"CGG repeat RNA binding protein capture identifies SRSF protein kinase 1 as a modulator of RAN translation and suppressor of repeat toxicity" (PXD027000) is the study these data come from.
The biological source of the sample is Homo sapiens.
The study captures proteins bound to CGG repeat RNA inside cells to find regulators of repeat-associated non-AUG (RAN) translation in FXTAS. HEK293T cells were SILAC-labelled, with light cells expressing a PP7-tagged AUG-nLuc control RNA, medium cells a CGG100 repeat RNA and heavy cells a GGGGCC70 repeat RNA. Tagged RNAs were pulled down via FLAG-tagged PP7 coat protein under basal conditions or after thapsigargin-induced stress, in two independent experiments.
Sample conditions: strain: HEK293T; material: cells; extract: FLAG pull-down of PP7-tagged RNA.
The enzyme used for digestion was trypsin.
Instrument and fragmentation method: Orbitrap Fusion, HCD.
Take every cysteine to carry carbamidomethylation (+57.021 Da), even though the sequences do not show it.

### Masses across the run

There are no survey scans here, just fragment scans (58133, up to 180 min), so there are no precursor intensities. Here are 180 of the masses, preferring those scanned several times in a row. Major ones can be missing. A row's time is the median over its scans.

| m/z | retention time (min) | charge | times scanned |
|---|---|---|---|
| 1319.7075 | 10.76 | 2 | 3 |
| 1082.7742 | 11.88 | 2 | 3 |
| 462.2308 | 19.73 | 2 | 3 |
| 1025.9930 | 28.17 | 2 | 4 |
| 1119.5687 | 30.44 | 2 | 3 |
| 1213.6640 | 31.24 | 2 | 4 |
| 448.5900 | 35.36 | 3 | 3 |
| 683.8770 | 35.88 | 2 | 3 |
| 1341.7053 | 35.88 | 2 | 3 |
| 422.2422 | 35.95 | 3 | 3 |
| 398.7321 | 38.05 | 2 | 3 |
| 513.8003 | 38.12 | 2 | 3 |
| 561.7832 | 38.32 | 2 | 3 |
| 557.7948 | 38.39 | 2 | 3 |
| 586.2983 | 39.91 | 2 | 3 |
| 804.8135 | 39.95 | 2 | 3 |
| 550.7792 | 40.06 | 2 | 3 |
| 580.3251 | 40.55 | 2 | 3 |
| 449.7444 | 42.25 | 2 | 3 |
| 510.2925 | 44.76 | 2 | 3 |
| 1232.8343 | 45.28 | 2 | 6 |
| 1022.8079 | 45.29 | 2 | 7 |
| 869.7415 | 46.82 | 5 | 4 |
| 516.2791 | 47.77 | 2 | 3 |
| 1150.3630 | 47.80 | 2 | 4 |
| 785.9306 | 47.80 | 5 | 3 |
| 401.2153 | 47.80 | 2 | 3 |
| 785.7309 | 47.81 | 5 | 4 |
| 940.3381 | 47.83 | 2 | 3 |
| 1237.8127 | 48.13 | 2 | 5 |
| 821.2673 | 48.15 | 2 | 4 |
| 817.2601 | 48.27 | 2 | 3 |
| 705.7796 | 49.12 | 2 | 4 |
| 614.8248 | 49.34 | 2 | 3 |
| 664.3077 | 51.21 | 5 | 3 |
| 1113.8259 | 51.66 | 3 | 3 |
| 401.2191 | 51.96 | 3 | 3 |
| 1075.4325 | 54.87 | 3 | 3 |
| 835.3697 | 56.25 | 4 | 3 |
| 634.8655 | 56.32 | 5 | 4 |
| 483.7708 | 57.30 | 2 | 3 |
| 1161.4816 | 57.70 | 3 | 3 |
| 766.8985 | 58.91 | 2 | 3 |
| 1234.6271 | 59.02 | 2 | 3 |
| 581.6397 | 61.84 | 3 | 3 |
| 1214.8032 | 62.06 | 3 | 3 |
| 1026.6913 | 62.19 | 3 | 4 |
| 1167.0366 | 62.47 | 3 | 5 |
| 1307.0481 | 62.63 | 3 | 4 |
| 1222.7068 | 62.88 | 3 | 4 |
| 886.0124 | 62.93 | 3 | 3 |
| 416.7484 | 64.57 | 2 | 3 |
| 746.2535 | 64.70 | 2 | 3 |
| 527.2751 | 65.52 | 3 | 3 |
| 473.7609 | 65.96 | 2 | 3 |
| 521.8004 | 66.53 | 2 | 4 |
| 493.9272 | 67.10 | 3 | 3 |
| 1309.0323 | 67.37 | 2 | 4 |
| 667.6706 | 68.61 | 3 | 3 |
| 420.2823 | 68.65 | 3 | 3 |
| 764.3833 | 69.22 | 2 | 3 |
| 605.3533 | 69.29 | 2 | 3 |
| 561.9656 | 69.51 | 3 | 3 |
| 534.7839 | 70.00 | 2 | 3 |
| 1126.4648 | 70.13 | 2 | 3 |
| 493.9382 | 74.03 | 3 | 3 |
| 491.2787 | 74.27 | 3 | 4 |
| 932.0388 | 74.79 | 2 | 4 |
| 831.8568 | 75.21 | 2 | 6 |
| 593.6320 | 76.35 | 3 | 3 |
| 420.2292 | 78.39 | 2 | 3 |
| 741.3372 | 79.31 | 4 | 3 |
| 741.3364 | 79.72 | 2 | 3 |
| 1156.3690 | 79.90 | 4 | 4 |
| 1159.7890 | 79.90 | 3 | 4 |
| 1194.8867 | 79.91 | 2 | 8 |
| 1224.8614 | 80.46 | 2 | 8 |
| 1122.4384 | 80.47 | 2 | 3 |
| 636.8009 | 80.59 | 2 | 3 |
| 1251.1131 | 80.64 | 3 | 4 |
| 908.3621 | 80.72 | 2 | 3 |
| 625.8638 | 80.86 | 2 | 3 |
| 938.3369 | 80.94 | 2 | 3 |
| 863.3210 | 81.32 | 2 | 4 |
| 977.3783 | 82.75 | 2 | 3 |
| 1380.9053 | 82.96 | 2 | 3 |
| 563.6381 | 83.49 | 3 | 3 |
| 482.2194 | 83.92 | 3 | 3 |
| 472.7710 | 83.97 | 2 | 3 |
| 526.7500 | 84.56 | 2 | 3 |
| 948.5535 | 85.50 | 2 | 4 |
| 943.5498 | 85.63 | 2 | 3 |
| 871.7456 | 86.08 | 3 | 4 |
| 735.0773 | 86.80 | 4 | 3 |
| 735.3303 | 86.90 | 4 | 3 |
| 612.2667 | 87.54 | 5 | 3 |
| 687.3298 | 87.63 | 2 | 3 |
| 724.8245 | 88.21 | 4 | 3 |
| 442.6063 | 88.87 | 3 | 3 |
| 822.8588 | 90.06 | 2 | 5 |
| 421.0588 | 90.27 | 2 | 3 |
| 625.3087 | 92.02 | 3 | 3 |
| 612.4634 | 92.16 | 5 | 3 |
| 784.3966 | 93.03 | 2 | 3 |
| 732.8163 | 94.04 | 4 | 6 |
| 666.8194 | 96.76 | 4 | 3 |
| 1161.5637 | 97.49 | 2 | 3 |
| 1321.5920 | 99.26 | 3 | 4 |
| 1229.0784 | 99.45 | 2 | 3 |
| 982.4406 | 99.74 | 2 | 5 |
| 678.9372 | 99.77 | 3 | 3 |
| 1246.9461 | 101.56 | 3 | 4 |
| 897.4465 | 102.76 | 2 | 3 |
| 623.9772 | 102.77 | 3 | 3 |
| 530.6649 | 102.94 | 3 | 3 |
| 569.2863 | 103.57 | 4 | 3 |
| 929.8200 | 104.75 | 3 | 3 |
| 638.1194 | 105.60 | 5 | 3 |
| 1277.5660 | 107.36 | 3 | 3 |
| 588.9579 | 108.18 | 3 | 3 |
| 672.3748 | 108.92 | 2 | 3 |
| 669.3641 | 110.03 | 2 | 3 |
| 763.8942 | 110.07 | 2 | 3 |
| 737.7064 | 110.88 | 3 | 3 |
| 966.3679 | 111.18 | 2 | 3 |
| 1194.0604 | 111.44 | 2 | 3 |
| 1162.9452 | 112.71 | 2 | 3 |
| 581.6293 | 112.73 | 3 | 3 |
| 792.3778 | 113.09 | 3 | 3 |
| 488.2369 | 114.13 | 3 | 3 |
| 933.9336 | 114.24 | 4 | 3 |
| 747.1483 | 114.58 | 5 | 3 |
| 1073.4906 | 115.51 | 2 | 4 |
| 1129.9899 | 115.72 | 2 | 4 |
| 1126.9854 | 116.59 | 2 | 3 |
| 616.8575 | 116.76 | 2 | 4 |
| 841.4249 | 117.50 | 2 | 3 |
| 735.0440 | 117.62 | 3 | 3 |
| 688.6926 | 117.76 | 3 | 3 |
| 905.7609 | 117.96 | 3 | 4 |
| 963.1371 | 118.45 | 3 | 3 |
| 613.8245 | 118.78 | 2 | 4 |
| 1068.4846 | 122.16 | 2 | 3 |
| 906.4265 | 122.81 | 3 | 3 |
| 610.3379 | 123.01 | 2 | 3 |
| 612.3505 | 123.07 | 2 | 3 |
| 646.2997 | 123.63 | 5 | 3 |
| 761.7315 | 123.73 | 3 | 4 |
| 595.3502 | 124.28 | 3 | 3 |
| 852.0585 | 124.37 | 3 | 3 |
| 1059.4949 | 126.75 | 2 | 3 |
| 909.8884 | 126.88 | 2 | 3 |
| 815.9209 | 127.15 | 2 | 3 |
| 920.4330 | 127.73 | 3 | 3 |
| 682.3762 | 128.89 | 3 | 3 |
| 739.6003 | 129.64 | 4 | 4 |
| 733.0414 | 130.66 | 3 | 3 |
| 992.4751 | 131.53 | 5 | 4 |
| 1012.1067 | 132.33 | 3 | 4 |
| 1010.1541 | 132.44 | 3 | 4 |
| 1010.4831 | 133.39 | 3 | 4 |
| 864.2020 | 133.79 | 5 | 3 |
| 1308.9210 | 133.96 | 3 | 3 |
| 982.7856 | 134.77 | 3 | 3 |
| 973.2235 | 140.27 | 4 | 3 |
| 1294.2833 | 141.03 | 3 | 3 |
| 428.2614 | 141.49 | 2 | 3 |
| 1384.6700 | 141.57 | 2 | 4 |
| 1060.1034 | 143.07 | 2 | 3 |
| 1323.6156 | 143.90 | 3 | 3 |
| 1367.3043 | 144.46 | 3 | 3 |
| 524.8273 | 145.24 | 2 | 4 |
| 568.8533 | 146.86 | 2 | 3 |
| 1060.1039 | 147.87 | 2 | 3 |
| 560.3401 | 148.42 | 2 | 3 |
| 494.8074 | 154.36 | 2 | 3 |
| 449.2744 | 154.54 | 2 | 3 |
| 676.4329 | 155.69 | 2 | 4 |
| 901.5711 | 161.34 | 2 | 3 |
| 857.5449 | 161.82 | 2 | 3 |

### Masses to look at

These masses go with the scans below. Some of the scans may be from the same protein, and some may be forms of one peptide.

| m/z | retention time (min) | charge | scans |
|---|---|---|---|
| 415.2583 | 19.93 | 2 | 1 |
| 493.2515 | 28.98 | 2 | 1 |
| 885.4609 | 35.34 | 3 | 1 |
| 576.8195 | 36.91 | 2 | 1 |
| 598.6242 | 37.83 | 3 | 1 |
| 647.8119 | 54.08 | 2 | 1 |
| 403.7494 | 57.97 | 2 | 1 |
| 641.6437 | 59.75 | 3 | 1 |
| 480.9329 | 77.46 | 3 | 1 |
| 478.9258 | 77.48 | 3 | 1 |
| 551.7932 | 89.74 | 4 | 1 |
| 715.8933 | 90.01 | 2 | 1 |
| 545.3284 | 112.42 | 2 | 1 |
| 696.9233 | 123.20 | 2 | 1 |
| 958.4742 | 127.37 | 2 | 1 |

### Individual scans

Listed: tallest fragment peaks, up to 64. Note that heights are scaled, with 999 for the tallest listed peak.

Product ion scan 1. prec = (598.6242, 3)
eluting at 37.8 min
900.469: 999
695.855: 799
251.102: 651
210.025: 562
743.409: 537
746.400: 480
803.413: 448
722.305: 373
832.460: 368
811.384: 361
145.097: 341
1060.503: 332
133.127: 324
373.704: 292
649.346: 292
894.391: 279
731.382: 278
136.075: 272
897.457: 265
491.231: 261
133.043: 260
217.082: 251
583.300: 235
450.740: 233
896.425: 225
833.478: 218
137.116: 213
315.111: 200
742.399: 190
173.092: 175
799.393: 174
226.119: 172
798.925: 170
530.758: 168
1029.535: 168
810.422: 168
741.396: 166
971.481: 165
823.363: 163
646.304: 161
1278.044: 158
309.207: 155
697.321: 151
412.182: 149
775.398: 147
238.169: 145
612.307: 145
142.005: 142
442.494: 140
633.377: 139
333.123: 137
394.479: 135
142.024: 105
Peptide: ATCAPQHGAPGPGPADASK[+4.0251], probability 99%
Protein: Filamin-A (FLNA, P21333)
Annotation:
- Imm-C(cam), 133.043
- y1-H2O, 133.127
- a2, 145.097
- b2, 173.092
- internal PQ, 226.119
- y2, 238.169
- y3, 309.207
- b3-H2O, 315.111
- b3, 333.123
- y8^2, 373.704
- b8^2, 412.182
- y10^2, 450.740
- y13^2, 583.300
- y7, 649.346
- y15^2, 695.855
- y16^2, 731.382
- y8, 746.400
- y9, 803.413
- y17^2, 811.384
- b8, 823.363
- b9, 894.391
- y10, 900.469

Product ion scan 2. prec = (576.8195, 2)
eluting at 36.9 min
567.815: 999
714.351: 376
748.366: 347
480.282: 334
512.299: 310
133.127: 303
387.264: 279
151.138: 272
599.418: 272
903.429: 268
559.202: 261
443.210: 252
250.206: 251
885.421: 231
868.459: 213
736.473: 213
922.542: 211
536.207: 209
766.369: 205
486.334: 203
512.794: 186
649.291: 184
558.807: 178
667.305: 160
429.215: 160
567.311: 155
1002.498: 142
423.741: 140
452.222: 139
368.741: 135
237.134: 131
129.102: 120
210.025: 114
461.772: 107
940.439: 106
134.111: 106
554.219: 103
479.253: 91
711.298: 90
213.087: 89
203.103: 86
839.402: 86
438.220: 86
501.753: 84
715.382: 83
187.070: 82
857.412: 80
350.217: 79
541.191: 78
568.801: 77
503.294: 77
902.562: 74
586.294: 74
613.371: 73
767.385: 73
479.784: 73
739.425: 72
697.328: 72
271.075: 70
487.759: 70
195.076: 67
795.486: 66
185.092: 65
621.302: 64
Peptide: ETGEHLVHVK[+4.0251], probability 99%
Protein: Filamin-A (FLNA, P21333)
Annotation:
- y1-H2O, 133.127
- y1-NH3, 134.111
- y1, 151.138
- internal GE, 187.070
- a2, 203.103
- b2-H2O, 213.087
- internal VH, 237.134
- y2, 250.206
- internal HLV, 350.217
- y6^2, 368.741
- y3, 387.264
- b8-H2O^2, 443.210
- b8^2, 452.222
- y8^2, 461.772
- y4, 486.334
- b9^2, 501.753
- y9-H2O^2, 503.294
- y9^2, 512.299
- b5-H2O, 536.207
- b5, 554.219
- parent-H2O^2, 567.815
- y5, 599.418
- b6-H2O, 649.291
- b6, 667.305
- y6, 736.473
- b7-H2O, 748.366
- b7, 766.369
- b8-H2O, 885.421
- b8, 903.429
- y8, 922.542
- b9, 1002.498

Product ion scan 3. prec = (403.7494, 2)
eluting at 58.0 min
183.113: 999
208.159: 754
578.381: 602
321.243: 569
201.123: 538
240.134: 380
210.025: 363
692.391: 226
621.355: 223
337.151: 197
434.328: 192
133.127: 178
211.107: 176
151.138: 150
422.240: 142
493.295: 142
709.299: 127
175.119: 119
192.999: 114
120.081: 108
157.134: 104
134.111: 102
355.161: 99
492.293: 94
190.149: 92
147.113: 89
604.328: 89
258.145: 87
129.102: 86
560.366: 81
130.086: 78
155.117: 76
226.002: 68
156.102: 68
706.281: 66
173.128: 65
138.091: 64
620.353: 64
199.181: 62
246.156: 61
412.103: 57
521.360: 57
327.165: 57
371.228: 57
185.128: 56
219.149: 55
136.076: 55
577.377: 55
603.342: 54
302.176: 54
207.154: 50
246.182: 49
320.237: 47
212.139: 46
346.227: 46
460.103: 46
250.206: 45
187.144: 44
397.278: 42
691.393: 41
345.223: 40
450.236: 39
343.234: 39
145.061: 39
Peptide: EVGSIIGK[+4.0251], probability 99%
Protein: Poly(rC)-binding protein 1 (PCBP1, Q15365) (or a close relative)
Annotation:
- y1-H2O, 133.127
- y1-NH3, 134.111
- y1, 151.138
- y2-H2O, 190.149
- a2, 201.123
- y2, 208.159
- b2-H2O, 211.107
- a3, 258.145
- y3, 321.243
- b4-H2O, 355.161
- internal GSII, 371.228
- y4, 434.328
- y5, 521.360
- y6-H2O, 560.366
- y6, 578.381

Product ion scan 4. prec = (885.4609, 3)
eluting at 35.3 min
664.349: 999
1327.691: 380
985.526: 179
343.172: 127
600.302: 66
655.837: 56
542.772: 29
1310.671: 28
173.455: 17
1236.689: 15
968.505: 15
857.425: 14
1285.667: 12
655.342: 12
Peptide: no confident match

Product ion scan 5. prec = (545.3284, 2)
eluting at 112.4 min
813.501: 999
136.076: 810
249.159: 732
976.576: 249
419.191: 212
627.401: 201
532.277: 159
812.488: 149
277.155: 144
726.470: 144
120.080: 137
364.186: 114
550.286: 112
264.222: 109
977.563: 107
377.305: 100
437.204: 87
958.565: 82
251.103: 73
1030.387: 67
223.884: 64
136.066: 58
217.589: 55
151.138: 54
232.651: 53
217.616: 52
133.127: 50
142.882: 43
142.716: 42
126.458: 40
Peptide: LYSVSYLLK[+4.0251], probability 99%
Protein: Filamin-A (FLNA, P21333)
Annotation:
- y1-H2O, 133.127
- Imm-Y, 136.076
- y1, 151.138
- a2, 249.159
- internal YS, 251.103
- y2, 264.222
- b2, 277.155
- b3, 364.186
- y3, 377.305
- internal YSVS, 437.204
- b5-H2O, 532.277
- b5, 550.286
- y5, 627.401
- y6, 726.470
- y7, 813.501

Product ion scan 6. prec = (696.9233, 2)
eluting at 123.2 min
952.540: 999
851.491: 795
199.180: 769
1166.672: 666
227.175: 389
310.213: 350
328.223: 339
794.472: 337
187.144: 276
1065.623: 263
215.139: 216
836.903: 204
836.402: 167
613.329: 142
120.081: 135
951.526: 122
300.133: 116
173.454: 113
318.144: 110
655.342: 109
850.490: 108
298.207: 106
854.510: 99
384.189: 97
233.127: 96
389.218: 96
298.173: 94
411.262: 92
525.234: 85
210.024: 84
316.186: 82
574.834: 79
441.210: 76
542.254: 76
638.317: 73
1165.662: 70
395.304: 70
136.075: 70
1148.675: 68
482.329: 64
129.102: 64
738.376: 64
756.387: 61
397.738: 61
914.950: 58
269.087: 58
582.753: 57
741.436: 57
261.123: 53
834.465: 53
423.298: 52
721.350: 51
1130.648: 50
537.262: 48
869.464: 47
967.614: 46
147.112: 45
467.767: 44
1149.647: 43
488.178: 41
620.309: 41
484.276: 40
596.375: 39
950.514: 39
Peptide: IITLTGPTNAIFK[+4.0251], probability 99%
Protein: Poly(rC)-binding protein 1 (PCBP1, Q15365)
Annotation:
- Imm-F, 120.081
- internal IT-CO, 187.144
- a2, 199.180
- internal IT, 215.139
- b2, 227.175
- internal TLT-H2O, 298.173
- y2, 298.207
- b3-H2O, 310.213
- internal TLT, 316.186
- b3, 328.223
- internal PTNA, 384.189
- y7^2, 397.738
- b4-H2O, 423.298
- y9-H2O^2, 467.767
- y4, 482.329
- y11-H2O^2, 574.834
- y5, 596.375
- y7, 794.472
- y8-NH3, 834.465
- y8, 851.491
- y9, 952.540
- y10, 1065.623
- y11-H2O, 1148.675
- y11-NH3, 1149.647
- y11, 1166.672

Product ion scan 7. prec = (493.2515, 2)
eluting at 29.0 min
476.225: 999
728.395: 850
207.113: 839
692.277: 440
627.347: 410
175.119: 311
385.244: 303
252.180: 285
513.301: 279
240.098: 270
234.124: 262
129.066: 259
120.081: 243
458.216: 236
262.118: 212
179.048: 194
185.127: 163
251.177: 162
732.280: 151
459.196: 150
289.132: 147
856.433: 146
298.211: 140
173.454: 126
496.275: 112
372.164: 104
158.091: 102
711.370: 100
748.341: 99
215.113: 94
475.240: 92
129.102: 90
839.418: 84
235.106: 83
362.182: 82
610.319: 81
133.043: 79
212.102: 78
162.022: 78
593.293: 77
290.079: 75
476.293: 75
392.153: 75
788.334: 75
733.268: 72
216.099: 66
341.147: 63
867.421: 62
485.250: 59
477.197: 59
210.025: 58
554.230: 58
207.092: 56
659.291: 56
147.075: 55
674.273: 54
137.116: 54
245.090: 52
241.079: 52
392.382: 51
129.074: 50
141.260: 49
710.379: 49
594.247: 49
Peptide: EQTNQSLR[+10.0083], probability 99%
Protein: G patch domain-containing protein 4 (GPATCH4, Q5T3I0)
Annotation:
- y1, 185.127
- b2-H2O, 240.098
- b2-NH3, 241.079
- y2, 298.211
- b3-H2O, 341.147
- y3, 385.244
- y4-NH3, 496.275
- y4, 513.301
- y5-NH3, 610.319
- y5, 627.347
- y6-H2O, 710.379
- y6-NH3, 711.370
- y6, 728.395
- y7-NH3, 839.418

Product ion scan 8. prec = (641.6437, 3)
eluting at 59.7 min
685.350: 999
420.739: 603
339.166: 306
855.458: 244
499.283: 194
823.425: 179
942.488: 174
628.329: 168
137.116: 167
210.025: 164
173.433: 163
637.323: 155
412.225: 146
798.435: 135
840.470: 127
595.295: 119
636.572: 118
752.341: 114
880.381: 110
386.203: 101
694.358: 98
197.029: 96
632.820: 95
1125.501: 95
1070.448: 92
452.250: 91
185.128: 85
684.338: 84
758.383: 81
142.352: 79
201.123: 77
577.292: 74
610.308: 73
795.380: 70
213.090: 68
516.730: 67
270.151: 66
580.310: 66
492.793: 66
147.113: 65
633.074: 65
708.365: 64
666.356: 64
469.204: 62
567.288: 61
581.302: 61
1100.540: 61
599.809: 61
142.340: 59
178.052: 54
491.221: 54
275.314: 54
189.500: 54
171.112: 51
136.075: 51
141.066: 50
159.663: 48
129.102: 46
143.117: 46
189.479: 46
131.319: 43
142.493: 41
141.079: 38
Peptide: GNEK[+8.0142]EDAAGTSGLGELNSR[+10.0083], probability 99%
Protein: G patch domain-containing protein 4 (GPATCH4, Q5T3I0)
Annotation:
- y1, 185.128
- y3, 386.203
- b10^2, 491.221
- y4, 499.283
- y12-H2O^2, 577.292
- y5, 628.329
- y6, 685.350
- y7, 798.435
- y8, 855.458
- b9, 880.381
- y9, 942.488
- b12, 1125.501

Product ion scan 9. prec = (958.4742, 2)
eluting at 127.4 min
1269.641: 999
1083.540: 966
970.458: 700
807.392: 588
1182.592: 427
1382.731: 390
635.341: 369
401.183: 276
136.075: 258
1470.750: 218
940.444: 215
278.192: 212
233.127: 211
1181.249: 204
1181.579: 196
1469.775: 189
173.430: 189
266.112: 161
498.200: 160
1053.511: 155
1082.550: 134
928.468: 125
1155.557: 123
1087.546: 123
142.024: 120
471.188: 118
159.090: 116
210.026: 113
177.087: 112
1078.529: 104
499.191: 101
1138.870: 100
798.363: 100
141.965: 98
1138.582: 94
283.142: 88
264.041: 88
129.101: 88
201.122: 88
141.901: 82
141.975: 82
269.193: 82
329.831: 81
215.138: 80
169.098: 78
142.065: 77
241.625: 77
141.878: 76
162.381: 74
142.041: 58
Peptide: EGPYSISVLYGDEEVPR[+6.0201], probability 99%
Protein: Filamin-A (FLNA, P21333)
Annotation:
- Imm-Y, 136.075
- internal SI, 201.122
- b3-H2O, 266.112
- y2, 278.192
- y5, 635.341
- y7, 807.392
- b9-H2O, 928.468
- y8, 970.458
- y9, 1083.540
- y11, 1269.641
- y12, 1382.731

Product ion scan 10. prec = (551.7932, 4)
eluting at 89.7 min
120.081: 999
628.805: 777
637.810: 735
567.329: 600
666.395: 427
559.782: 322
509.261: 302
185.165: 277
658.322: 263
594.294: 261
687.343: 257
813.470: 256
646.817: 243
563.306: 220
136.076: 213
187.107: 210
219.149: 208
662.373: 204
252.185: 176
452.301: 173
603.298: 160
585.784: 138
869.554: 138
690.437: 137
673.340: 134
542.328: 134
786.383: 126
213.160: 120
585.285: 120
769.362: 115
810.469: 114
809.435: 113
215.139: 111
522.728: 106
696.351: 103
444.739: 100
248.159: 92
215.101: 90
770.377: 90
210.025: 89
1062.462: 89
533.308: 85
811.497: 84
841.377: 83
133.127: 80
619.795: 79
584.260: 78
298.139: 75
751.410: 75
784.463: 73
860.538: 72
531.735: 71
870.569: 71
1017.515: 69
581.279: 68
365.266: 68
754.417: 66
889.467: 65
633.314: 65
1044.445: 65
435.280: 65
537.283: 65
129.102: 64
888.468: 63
Peptide: LVSNHSLHETSSVFVDSLTK[+4.0251], probability 99%
Protein: Filamin-A (FLNA, P21333)
Annotation:
- Imm-F, 120.081
- y1-H2O, 133.127
- a2, 185.165
- internal VS, 187.107
- b2, 213.160
- internal VD, 215.101
- internal LT, 215.139
- y2, 252.185
- y3, 365.266
- y4-NH3, 435.280
- b8^2, 444.739
- y4, 452.301
- b9^2, 509.261
- b10^2, 559.782
- y5, 567.329
- b11-H2O^2, 594.294
- b11^2, 603.298
- b12-H2O^2, 637.810
- b12^2, 646.817
- y6, 666.395
- b13-H2O^2, 687.343
- b13^2, 696.351
- b7, 751.410
- y7, 813.470
- b8, 888.468
- b8 isotope, 889.467
- b9, 1017.515

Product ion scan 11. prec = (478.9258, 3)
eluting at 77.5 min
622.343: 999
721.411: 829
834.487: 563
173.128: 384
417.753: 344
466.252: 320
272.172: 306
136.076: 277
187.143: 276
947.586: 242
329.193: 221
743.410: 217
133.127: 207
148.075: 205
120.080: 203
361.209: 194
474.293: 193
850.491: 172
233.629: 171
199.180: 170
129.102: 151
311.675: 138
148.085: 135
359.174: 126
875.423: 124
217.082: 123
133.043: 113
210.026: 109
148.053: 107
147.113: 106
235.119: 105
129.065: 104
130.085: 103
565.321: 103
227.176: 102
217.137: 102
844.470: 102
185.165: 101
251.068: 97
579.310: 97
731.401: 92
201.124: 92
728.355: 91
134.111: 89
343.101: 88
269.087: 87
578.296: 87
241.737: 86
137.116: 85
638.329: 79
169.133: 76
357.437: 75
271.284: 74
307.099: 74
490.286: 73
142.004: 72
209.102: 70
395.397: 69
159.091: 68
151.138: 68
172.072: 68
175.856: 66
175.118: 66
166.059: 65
Peptide: AGNNMLLVGVHGPR, probability 99%
Protein: Filamin-A (FLNA, P21333)
Annotation:
- b2, 129.065
- internal GN, 172.072
- y1, 175.118
- internal LL-CO, 199.180
- internal LL, 227.176
- y4^2, 233.629
- y2, 272.172
- y6^2, 311.675
- y3, 329.193
- internal NML, 359.174
- y7^2, 361.209
- y8^2, 417.753
- y4, 466.252
- y9^2, 474.293
- y5, 565.321
- y6, 622.343
- y7, 721.411
- y8, 834.487
- y9, 947.586

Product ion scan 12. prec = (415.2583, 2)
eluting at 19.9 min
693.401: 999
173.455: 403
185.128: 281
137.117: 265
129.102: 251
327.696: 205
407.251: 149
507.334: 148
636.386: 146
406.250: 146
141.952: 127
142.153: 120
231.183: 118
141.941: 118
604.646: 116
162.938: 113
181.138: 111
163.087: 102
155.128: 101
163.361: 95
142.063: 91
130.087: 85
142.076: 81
Peptide: K[+8.0142]GESVK[+8.0142]R[+10.0083], probability 99%
Protein: Poly(rC)-binding protein 1 (PCBP1, Q15365)
Annotation:
- y1, 185.128
- parent-H2O^2, 406.250
- y4, 507.334
- y5, 636.386
- y6, 693.401

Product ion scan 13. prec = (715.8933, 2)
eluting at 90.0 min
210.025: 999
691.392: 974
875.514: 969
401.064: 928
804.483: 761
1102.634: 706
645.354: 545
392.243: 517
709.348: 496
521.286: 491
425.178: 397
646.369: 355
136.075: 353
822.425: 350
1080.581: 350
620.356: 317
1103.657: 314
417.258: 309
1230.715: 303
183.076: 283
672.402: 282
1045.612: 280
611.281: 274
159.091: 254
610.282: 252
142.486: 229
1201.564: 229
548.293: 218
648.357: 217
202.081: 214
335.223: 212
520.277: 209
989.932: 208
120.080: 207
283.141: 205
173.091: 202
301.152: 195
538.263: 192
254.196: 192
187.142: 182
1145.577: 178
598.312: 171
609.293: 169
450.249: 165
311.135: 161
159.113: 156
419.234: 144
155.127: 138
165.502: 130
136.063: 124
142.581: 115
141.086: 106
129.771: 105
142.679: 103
Peptide: EAGAGGLAIAVEGPSK[+4.0251], probability 99%
Protein: Filamin-A (FLNA, P21333)
Annotation:
- a2, 173.091
- b2-H2O, 183.076
- b4-H2O, 311.135
- y3, 335.223
- y4, 392.243
- b6-H2O, 425.178
- y5, 521.286
- b7-H2O, 538.263
- b8-H2O, 609.293
- y6, 620.356
- y7, 691.392
- y8, 804.483
- y9, 875.514
- y11, 1045.612
- y12, 1102.634

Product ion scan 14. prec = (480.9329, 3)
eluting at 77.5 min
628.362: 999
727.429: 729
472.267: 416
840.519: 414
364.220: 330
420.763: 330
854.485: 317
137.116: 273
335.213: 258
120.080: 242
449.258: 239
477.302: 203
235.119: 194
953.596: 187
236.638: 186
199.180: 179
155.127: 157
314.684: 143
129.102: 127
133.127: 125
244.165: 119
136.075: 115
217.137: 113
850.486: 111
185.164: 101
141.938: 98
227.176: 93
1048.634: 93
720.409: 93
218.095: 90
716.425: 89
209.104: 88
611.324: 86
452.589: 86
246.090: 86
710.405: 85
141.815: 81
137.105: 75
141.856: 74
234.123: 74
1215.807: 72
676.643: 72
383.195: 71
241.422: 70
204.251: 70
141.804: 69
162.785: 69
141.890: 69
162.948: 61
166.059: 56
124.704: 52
Against scan 11, this peptide measures about 6.02 Da heavier. Shifted by that mass, divided by the ion's charge: that scan's y3 to 335.213, y4 to 472.267, y4^2 to 236.638, y6 to 628.362, y6^2 to 314.684.
Peptide: AGNNMLLVGVHGPR[+6.0201], probability 90%
Protein: Filamin-A (FLNA, P21333)
Annotation:
- internal LL-CO, 199.180
- internal NM-CO, 218.095
- internal LL, 227.176
- y4^2, 236.638
- internal NM, 246.090
- y6^2, 314.684
- y3, 335.213
- y7^2, 364.220
- y8^2, 420.763
- y4, 472.267
- y9^2, 477.302
- y6, 628.362
- y7-NH3, 710.405
- y7, 727.429
- y8, 840.519
- y9, 953.596

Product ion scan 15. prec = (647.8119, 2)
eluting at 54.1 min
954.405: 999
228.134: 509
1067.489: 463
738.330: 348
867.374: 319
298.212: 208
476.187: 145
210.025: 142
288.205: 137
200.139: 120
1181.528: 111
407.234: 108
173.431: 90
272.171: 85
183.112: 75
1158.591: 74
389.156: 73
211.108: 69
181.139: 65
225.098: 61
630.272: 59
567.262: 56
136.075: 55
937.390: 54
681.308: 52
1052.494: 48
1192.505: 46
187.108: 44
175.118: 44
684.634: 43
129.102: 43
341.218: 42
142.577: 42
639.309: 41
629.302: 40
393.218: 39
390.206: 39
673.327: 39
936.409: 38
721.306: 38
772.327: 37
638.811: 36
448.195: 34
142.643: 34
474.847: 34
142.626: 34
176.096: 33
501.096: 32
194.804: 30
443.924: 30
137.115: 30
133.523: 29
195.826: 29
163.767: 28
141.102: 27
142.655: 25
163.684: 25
Peptide: INISEGNCPER[+6.0201], probability 99%
Protein: Poly(rC)-binding protein 1 (PCBP1, Q15365) (or a close relative)
Annotation:
- y1, 181.139
- a2, 200.139
- b2-NH3, 211.108
- b2, 228.134
- b3, 341.218
- y3-NH3, 390.206
- y3, 407.234
- y4, 567.262
- parent-H2O^2, 638.811
- parent-H2O^2 isotope, 639.309
- y5, 681.308
- y6-NH3, 721.306
- y6, 738.330
- y7, 867.374
- y8, 954.405
- y9, 1067.489
- y10, 1181.528

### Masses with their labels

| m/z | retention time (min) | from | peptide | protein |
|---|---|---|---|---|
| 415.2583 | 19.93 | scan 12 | K[+8.0142]GESVK[+8.0142]R[+10.0083] | PCBP1 |
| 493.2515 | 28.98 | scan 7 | EQTNQSLR[+10.0083] | GPATCH4 |
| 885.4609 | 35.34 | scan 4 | not assigned | - |
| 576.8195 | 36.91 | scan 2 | ETGEHLVHVK[+4.0251] | FLNA |
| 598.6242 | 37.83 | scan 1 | ATCAPQHGAPGPGPADASK[+4.0251] | FLNA |
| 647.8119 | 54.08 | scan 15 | INISEGNCPER[+6.0201] | PCBP1 (or a close relative) |
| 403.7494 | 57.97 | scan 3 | EVGSIIGK[+4.0251] | PCBP1 (or a close relative) |
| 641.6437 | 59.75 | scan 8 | GNEK[+8.0142]EDAAGTSGLGELNSR[+10.0083] | GPATCH4 |
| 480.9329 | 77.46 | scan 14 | AGNNMLLVGVHGPR[+6.0201] | FLNA |
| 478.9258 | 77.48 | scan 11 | AGNNMLLVGVHGPR | FLNA |
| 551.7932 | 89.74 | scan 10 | LVSNHSLHETSSVFVDSLTK[+4.0251] | FLNA |
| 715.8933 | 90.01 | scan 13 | EAGAGGLAIAVEGPSK[+4.0251] | FLNA |
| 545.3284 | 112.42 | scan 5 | LYSVSYLLK[+4.0251] | FLNA |
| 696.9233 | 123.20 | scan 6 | IITLTGPTNAIFK[+4.0251] | PCBP1 |
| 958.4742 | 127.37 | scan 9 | EGPYSISVLYGDEEVPR[+6.0201] | FLNA |

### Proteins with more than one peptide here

- Scans 1, 2, 5, 9, 10, 11, 13 and 14: 7 peptides of Filamin-A (FLNA, P21333). These scans cover residues 1516-1532, 2015-2024, 2265-2280, 2521-2559, 2585-2598 and 2613-2621 of its 2647 residues.
- Scans 3, 6, 12 and 15: 4 peptides of Poly(rC)-binding protein 1 (PCBP1, Q15365). These scans cover residues 24-38 and 47-70 of its 356 residues. 2 of the peptides could also come from a close relative.
- Scans 7 and 8: 2 peptides of G patch domain-containing protein 4 (GPATCH4, Q5T3I0). These scans cover residues 262-288 of its 446 residues.